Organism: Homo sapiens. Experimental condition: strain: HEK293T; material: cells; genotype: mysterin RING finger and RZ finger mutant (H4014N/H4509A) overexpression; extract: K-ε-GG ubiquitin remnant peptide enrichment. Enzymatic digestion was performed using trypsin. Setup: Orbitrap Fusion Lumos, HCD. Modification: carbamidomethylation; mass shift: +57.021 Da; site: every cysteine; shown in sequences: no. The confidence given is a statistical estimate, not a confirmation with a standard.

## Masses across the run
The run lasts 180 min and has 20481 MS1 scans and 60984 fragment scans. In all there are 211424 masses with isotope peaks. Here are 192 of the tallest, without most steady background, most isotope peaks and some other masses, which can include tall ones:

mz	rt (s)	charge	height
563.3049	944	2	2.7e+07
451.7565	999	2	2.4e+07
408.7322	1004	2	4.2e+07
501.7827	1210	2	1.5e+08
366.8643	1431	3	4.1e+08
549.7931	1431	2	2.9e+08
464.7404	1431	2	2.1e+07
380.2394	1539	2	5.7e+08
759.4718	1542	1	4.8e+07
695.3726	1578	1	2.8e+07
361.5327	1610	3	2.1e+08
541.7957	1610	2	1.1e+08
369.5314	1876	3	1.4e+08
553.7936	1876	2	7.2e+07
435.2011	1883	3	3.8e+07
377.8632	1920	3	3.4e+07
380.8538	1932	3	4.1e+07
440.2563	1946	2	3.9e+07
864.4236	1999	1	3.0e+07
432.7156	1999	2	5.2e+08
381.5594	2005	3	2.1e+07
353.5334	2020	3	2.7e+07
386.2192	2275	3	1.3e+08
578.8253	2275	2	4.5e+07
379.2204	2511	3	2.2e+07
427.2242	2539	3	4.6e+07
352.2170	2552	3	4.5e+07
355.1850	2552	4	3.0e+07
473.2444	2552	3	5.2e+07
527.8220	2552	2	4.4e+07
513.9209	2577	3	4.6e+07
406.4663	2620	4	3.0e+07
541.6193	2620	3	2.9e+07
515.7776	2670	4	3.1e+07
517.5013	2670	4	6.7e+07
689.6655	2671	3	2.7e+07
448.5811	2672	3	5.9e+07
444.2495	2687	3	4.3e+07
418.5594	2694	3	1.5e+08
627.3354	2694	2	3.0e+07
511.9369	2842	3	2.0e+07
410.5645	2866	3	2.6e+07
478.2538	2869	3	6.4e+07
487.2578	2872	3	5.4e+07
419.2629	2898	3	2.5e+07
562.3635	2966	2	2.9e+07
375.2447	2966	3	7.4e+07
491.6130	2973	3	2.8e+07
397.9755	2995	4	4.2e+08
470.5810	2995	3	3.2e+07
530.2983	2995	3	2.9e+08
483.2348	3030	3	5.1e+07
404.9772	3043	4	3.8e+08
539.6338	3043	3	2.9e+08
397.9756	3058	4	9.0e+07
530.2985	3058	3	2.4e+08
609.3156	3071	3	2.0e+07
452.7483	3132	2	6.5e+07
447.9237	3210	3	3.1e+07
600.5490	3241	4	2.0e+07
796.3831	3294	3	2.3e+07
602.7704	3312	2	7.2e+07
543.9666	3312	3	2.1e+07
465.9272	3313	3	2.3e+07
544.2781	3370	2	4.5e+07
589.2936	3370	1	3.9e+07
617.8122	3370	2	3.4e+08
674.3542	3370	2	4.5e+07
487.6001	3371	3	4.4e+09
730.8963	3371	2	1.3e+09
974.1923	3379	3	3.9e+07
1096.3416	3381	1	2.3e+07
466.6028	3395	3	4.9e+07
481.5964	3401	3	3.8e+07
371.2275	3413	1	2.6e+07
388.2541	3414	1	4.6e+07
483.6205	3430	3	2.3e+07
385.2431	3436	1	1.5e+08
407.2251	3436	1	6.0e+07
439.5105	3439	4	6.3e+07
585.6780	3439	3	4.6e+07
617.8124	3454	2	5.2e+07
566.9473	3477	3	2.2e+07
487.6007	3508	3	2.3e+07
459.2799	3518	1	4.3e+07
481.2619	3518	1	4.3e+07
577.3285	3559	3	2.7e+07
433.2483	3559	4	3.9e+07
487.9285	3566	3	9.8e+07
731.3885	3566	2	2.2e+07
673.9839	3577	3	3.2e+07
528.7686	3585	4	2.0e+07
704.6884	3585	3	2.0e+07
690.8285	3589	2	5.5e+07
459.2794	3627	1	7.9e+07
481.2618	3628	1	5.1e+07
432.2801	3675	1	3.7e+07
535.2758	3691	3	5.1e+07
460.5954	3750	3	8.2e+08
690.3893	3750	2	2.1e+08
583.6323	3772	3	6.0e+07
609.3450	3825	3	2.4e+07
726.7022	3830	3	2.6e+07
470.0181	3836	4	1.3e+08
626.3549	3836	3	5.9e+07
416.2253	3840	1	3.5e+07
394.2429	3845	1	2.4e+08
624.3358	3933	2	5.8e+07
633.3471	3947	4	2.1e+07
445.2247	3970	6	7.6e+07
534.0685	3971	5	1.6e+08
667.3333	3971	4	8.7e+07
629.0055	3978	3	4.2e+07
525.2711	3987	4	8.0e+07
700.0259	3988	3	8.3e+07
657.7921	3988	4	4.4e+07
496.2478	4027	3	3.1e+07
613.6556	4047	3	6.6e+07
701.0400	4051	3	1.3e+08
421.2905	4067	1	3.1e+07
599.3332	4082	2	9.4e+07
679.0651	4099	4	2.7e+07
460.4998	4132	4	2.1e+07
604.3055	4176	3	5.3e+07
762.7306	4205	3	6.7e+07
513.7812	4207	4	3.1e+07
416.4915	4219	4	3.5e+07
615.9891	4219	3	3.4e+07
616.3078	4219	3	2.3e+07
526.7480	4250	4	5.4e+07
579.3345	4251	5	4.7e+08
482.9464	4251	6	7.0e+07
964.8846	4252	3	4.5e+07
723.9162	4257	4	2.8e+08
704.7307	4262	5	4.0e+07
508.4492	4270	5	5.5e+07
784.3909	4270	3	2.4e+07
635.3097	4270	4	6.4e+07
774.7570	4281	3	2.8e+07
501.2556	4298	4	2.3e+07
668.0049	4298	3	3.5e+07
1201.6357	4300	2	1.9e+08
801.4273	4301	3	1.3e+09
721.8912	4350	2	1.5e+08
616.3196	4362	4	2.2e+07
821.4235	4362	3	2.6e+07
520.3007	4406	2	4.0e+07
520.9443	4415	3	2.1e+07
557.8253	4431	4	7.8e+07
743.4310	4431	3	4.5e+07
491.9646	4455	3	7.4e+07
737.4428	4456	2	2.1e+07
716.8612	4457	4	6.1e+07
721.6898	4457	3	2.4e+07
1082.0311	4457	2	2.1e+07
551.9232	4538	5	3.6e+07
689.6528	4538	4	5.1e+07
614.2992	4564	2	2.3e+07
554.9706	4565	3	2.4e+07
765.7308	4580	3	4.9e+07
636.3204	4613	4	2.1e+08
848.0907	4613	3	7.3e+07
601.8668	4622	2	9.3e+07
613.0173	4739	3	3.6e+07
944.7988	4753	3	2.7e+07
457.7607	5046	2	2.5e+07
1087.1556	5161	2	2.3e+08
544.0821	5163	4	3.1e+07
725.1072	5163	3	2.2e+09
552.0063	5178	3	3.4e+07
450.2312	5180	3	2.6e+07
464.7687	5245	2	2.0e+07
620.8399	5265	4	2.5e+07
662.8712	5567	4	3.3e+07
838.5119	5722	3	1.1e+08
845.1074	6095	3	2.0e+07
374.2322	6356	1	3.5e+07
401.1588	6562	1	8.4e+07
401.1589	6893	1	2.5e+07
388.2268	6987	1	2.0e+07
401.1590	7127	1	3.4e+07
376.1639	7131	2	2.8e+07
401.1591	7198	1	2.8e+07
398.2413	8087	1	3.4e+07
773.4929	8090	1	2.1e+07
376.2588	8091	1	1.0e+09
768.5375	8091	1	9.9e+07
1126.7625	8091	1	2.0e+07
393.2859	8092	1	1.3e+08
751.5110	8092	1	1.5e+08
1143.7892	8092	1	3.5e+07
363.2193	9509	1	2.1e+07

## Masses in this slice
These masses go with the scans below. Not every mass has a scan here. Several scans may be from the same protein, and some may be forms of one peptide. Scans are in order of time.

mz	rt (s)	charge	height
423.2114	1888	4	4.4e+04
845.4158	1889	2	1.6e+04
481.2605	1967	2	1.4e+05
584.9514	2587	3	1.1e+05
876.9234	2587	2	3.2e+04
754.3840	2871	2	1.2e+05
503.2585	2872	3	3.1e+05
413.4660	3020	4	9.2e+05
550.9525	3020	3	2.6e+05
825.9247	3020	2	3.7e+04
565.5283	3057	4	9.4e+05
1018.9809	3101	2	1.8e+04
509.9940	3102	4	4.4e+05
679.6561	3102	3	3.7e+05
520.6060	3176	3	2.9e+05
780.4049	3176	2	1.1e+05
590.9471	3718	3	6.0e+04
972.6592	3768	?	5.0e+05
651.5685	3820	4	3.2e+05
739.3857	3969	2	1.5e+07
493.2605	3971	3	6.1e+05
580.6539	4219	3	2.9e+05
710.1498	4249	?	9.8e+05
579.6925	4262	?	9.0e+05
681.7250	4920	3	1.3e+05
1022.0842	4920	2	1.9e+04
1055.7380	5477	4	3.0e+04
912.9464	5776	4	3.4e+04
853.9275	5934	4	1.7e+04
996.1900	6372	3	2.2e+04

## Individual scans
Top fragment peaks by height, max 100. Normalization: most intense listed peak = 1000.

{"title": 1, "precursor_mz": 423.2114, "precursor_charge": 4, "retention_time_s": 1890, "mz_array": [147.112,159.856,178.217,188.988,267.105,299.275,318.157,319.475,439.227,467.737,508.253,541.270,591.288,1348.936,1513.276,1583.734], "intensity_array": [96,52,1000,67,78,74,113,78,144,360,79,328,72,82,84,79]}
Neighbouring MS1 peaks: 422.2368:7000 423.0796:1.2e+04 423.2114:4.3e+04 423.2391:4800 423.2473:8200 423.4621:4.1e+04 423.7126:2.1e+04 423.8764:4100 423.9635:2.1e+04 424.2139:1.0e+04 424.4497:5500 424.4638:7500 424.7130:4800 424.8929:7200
Interpreted peaks: 318.157 = y_5++; 439.227 = y_6++ +K[GG]; 467.737 = y_7++ +G; 541.270 = y_8++ +F; 508.253 = b_4; 591.288 = b_5-H2O
Suggested sequence: IHQETFGK[GG]SGCRR
How sure: 90%
Could also be: nothing close

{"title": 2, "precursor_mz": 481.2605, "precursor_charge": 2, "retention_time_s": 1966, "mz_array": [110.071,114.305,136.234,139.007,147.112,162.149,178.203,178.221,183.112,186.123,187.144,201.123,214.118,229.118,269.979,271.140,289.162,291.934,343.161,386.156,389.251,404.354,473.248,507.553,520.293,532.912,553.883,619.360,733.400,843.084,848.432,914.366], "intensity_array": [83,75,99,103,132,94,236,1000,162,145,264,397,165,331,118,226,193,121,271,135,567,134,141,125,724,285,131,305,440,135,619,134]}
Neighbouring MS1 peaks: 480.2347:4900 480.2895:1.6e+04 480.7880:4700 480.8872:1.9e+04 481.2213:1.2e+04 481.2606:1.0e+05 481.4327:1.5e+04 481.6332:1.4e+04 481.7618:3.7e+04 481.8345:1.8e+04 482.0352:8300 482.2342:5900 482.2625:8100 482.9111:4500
Interpreted peaks: 147.112 = y_1 +K; 389.251 = y_2 +K[GG]; 520.293 = y_3 +M; 619.360 = y_4 +V; 733.400 = y_5 +N; 848.432 = y_6 +D; 229.118 = b_2 +LD; 343.161 = b_3 +N; 201.123 = a_2; 186.123 = int(NV-CO); 214.118 = int(NV)
Suggested sequence: LDNVMK[GG]K
How sure: 90%
Could also be: LDNVMKK[GG] (confidence 5%)
Same sequence; the site is what is uncertain.

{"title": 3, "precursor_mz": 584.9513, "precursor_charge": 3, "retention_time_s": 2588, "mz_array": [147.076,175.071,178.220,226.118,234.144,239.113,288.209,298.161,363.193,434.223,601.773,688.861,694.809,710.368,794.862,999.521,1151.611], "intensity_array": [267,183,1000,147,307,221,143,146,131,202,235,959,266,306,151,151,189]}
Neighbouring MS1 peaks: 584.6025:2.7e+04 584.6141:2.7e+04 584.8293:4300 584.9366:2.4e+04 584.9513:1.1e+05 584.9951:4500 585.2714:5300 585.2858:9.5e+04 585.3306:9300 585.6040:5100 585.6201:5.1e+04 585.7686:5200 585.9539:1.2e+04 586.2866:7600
Interpreted peaks: 234.144 = y_2 +SK; 434.223 = y_4 +AE; 710.368 = y_6 +YI; 1151.611 = y_9 +AQK[GG]; 688.861 = y_11++ +PQ; 175.071 = b_2 +SS; 794.862 = b_14-H2O++; 147.076 = a_2; 226.118 = int(PQ)
Suggested sequence: SSSDPQAQK[GG]YIAESK
How sure: 99%
Could also be: nothing close

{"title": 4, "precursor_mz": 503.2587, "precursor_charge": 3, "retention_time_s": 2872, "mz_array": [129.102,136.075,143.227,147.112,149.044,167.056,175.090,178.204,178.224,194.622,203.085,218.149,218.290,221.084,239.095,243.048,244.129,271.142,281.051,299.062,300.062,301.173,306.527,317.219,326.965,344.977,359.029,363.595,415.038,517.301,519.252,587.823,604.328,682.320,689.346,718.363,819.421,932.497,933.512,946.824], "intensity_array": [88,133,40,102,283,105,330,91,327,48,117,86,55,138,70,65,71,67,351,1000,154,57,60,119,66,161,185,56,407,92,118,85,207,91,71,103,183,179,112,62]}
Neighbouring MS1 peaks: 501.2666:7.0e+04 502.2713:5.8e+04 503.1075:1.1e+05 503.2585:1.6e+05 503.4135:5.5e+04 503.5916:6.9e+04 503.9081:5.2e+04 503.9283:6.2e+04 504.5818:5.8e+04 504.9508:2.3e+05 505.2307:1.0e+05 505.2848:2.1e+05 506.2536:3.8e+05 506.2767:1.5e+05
Interpreted peaks: 147.112 = y_1 +K; 218.149 = y_2 +A; 317.219 = y_3 +V; 517.301 = y_5 +AE; 604.328 = y_6 +S; 718.363 = y_7 +N; 819.421 = y_8 +T; 932.497 = y_9 +L; 587.823 = y_10++ +K[GG]; 203.085 = b_2 +AM; 689.346 = b_5 +MK[GG]L; 129.102 = y_1-H2O; 175.090 = a_2
Suggested sequence: AMMK[GG]LTNSAEVAK
How sure: 99%
Could also be: nothing close

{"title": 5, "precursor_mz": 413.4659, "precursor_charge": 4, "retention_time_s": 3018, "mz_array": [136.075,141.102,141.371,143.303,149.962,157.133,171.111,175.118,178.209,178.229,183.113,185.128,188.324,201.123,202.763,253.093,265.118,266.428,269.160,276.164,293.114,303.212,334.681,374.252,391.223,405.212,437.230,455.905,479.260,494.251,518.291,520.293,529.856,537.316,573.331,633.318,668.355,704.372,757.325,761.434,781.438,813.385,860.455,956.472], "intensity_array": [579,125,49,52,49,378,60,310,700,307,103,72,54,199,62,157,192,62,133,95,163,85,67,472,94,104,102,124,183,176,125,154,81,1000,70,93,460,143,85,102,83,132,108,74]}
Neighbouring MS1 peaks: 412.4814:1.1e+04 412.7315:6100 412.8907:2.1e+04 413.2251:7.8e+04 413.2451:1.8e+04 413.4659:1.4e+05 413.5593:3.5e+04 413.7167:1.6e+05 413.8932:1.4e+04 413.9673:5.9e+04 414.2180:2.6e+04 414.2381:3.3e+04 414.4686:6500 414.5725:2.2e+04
Interpreted peaks: 175.118 = y_1 +R; 303.212 = y_2 +K; 374.252 = y_3 +A; 537.316 = y_4 +Y; 269.160 = y_4++; 668.355 = y_5 +M; 334.681 = y_5++; 781.438 = y_6 +L; 391.223 = y_6++; 520.293 = y_4-NH3; 201.123 = a_2; 253.093 = int(DH); 136.075 = imm. Y
Suggested sequence: LDHK[GG]FDLMYAKR
How sure: 99%
Could also be: nothing close

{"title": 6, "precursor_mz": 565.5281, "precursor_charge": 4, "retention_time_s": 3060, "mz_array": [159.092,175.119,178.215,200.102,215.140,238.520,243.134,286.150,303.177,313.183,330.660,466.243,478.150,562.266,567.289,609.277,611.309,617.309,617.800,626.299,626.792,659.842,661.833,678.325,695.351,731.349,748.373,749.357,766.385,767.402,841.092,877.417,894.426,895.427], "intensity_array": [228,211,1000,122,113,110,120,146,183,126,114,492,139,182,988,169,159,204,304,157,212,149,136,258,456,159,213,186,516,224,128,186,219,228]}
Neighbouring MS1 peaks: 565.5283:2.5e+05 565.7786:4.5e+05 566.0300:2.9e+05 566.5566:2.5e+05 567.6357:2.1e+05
Interpreted peaks: 175.119 = y_1 +R; 303.177 = y_2 +Q; 466.243 = y_3 +Y; 567.289 = y_4 +T; 695.351 = y_5 +Q; 766.385 = y_6 +A; 895.427 = y_7 +E; 562.266 = b_8++; 626.299 = b_9++ +Q; 286.150 = y_2-NH3; 678.325 = y_5-NH3; 748.373 = y_6-H2O; 749.357 = y_6-NH3; 877.417 = y_7-H2O; 659.842 = y_11-H2O++; 200.102 = int(AQ); 215.140 = int(LE-CO); 243.134 = int(LE); 159.092 = imm. W
Suggested sequence: WENHNK[GG]SLQLEAQTYQR
How sure: 99%
Could also be: nothing close

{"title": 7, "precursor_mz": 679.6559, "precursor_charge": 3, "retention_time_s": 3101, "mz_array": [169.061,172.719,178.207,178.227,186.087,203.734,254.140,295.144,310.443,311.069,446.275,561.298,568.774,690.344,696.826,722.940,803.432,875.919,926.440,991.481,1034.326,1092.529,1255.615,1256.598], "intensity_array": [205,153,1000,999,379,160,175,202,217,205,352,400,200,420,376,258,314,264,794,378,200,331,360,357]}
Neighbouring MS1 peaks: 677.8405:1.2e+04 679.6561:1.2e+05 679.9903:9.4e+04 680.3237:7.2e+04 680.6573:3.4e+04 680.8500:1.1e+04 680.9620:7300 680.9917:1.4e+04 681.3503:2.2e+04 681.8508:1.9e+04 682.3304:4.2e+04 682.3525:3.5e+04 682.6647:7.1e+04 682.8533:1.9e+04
Interpreted peaks: 446.275 = y_3 +GK[GG]K; 561.298 = y_4 +D; 690.344 = y_5 +E; 803.432 = y_6 +L; 991.481 = y_8 +GM; 1092.529 = y_9 +T; 1255.615 = y_10 +Y; 696.826 = y_11++ +H; 875.919 = y_14++ +CVV; 926.440 = y_15++ +T; 186.087 = b_2 +GQ; 169.061 = b_2-NH3
Suggested sequence: GQTCVVHYTGMLEDGK[GG]K
How sure: 98%
Could also be: nothing close

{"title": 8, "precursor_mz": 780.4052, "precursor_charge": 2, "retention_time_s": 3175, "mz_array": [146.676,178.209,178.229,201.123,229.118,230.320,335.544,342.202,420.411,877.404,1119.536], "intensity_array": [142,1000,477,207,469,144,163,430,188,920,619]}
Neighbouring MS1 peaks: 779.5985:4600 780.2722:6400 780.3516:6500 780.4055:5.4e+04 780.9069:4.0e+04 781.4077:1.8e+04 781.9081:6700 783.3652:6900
Interpreted peaks: 877.404 = y_9; 1119.536 = y_10 +K[GG]; 229.118 = b_2 +DI; 342.202 = b_3 +L; 201.123 = a_2
Suggested sequence: DILVK[GG]GVDESGASR
How sure: 90%
Could also be: nothing close

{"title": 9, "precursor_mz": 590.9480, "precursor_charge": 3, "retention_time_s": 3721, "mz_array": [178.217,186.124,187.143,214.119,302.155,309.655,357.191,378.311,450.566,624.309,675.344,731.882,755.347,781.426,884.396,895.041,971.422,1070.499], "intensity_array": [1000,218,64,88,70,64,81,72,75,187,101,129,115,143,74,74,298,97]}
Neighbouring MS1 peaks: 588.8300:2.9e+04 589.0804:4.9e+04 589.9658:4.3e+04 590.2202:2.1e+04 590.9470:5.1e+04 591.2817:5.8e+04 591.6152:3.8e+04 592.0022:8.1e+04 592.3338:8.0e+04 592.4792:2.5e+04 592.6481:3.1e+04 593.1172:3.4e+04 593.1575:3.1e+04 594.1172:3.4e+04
Interpreted peaks: 624.309 = y_5; 755.347 = y_6 +M; 884.396 = y_7 +E; 971.422 = y_8 +S; 1070.499 = y_9 +V; 214.119 = b_2 +NV; 186.124 = a_2
Suggested sequence: NVMNK[GG]VSEMSSFQR
How sure: 90%
Could also be: nothing close

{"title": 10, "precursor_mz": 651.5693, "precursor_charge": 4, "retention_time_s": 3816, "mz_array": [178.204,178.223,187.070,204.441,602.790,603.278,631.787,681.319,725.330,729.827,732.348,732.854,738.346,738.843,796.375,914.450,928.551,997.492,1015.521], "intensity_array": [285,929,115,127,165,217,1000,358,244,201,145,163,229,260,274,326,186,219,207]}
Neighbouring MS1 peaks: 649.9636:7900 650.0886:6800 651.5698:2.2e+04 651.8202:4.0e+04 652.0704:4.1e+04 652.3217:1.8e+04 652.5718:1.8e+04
Interpreted peaks: 725.330 = y_5; 796.375 = y_6 +A; 603.278 = y_11++; 631.787 = y_12++ +G; 681.319 = y_13++ +V; 738.346 = y_14++ +N; 914.450 = b_8; 729.827 = y_14-NH3++; 997.492 = b_9-H2O; 738.843 = y_14++ M+1
Suggested sequence: YSAVHWVATLNVGSGGAHASYYHR
How sure: 90%
Could also be: nothing close

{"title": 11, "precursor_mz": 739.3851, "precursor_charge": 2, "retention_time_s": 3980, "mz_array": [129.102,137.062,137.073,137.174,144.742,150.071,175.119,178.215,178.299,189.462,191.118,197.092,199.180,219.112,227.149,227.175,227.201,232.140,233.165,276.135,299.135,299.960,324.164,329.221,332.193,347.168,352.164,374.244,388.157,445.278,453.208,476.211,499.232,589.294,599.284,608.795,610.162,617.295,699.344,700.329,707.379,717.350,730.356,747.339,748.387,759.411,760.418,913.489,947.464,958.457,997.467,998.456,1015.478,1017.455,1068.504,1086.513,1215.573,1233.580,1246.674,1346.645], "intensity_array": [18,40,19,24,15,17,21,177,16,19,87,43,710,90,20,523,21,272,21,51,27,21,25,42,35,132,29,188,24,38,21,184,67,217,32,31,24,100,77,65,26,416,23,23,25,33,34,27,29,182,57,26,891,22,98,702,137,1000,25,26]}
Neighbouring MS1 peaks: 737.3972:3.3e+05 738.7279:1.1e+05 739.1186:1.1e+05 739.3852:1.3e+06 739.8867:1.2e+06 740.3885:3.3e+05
Interpreted peaks: 175.119 = y_1 +R; 232.140 = y_2 +G; 347.168 = y_3 +D; 589.294 = y_4 +K[GG]; 760.418 = b_6; 700.329 = y_5-H2O
Suggested sequence: GRQRYVEK[GG]DGR
How sure: 90%
Could also be: nothing close

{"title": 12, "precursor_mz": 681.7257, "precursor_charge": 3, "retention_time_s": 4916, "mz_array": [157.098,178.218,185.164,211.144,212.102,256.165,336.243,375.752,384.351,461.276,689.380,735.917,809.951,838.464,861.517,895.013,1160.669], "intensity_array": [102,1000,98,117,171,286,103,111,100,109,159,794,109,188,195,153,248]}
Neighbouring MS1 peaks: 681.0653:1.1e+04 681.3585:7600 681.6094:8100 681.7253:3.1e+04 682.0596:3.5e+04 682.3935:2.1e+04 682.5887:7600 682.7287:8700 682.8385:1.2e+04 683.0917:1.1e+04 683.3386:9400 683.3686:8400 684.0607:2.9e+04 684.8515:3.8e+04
Interpreted peaks: 461.276 = y_4; 861.517 = y_8; 1160.669 = y_10 +GK[GG]; 735.917 = y_13++ +PNV; 157.098 = b_2 +VG; 256.165 = b_3 +V; 212.102 = int(PN)
Suggested sequence: VGVIGFPNVGK[GG]SSIINSLK
How sure: 90%
Could also be: nothing close

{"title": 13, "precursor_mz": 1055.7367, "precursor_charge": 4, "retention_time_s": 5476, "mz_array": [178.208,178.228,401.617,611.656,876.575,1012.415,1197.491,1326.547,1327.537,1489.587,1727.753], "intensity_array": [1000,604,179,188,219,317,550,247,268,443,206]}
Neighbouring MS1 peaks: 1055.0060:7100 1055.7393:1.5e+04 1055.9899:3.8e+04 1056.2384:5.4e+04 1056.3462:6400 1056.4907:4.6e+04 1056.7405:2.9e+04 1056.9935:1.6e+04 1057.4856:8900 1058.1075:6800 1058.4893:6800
Interpreted peaks: 1012.415 = y_8; 1197.491 = y_10 +GQ; 1326.547 = y_11 +E; 1489.587 = y_12 +Y
Suggested sequence: LTNSAEVAK[GG]HSLSTLGSANCFLDSLYEGQDFDCNVSR
How sure: 60%
Could also be: nothing close

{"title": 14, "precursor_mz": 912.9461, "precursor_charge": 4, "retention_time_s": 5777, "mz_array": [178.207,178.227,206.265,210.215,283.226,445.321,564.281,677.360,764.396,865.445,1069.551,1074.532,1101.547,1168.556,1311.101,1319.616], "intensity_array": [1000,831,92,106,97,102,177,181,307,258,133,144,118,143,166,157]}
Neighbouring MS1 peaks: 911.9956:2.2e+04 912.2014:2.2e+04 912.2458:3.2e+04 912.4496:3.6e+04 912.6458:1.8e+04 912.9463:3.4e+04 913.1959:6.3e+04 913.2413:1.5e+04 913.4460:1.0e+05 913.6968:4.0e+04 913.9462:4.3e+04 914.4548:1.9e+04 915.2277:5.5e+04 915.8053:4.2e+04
Interpreted peaks: 564.281 = y_4; 677.360 = y_5 +L; 764.396 = y_6 +S; 865.445 = y_7 +T; 1069.551 = y_9 +GF; 1101.547 = b_9
Suggested sequence: K[GG]LADQCTGLQGFLVFHSFGGGTGSGFTSLLM[Oxidation]ER
How sure: 60%
Could also be: nothing close

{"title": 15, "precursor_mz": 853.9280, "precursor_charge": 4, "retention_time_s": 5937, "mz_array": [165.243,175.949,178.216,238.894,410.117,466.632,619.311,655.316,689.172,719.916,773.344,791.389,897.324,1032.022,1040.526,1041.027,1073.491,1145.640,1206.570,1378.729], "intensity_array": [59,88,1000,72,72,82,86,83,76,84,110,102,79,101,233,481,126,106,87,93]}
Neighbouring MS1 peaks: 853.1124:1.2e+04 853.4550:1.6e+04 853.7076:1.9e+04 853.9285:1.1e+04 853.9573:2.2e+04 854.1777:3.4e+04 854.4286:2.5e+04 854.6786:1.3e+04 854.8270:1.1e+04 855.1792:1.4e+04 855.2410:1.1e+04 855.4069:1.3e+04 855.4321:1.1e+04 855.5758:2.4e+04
Interpreted peaks: 1040.526 = y_16++; 619.311 = b_5; 1073.491 = b_8 +YQY; 1032.022 = y_16-NH3++; 1041.027 = y_16++ M+1
Suggested sequence: LQYDVYQYFLPENDLTEEMLLK[GG]HLQR
How sure: 60%
Could also be: nothing close

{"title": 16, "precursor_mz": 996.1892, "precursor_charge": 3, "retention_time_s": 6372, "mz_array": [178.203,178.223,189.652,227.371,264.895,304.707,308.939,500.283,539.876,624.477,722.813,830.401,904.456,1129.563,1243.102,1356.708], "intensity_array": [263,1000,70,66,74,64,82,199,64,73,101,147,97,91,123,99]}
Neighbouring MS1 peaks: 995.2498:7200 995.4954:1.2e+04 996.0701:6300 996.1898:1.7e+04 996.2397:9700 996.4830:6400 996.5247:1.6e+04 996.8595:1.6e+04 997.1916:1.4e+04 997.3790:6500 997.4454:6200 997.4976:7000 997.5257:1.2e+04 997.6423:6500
Interpreted peaks: 500.283 = y_4; 830.401 = y_7 +QSD; 1129.563 = y_10 +DLA
Suggested sequence: YLPELLGNTGLLMK[GG]LSDLAQSDPEVR
How sure: 60%
Could also be: nothing close

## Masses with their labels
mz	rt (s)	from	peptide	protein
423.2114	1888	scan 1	IHQETFGK[GG]SGCRR	SF3B3
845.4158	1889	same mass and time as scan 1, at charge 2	IHQETFGK[GG]SGCRR	SF3B3
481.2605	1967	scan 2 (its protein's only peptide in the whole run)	LDNVMK[GG]K (site uncertain)	STX6 (rests on one peptide)
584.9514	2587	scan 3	SSSDPQAQK[GG]YIAESK	HSPA14
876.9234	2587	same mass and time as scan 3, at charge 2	SSSDPQAQK[GG]YIAESK	HSPA14
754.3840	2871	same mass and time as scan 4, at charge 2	AMMK[GG]LTNSAEVAK	HSPA14
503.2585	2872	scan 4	AMMK[GG]LTNSAEVAK	HSPA14
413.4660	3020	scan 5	LDHK[GG]FDLMYAKR	TUBA1A (or a close relative)
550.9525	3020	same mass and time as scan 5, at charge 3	LDHK[GG]FDLMYAKR	TUBA1A (or a close relative)
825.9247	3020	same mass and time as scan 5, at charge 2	LDHK[GG]FDLMYAKR	TUBA1A (or a close relative)
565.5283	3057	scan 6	WENHNK[GG]SLQLEAQTYQR	ARIH2
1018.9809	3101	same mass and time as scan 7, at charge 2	GQTCVVHYTGMLEDGK[GG]K	FKBP1A
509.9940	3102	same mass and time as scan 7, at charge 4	GQTCVVHYTGMLEDGK[GG]K	FKBP1A
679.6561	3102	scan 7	GQTCVVHYTGMLEDGK[GG]K	FKBP1A
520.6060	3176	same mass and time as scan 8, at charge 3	DILVK[GG]GVDESGASR	HSPA14
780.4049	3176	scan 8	DILVK[GG]GVDESGASR	HSPA14
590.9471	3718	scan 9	NVMNK[GG]VSEMSSFQR	ACSL3
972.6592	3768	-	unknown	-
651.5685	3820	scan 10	YSAVHWVATLNVGSGGAHASYYHR	TOMM40L
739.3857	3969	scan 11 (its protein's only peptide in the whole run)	GRQRYVEK[GG]DGR	KCNJ9 (rests on one peptide)
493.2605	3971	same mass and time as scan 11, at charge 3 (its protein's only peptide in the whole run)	GRQRYVEK[GG]DGR	KCNJ9 (rests on one peptide)
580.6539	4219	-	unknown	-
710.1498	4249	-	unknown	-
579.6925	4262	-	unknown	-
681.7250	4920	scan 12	VGVIGFPNVGK[GG]SSIINSLK	GNL3
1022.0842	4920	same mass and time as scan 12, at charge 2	VGVIGFPNVGK[GG]SSIINSLK	GNL3
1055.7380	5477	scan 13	LTNSAEVAK[GG]HSLSTLGSANCFLDSLYEGQDFDCNVSR (uncertain)	HSPA14, if the peptide is right
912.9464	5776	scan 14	K[GG]LADQCTGLQGFLVFHSFGGGTGSGFTSLLM[Oxidation]ER (uncertain)	TUBA1A (or a close relative), if the peptide is right
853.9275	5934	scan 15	LQYDVYQYFLPENDLTEEMLLK[GG]HLQR (uncertain)	TM7SF3, if the peptide is right
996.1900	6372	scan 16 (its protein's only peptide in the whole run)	YLPELLGNTGLLMK[GG]LSDLAQSDPEVR (uncertain)	HEATR6, if the peptide is right (rests on one peptide)

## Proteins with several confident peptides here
- Scans 3, 4 and 8: 3 peptides of Heat shock 70 kDa protein 14 (HSPA14, Q0VDF9). These scans cover residues 74-88, 257-269 and 398-411 of its 509 residues. Scan 13 may belong here too.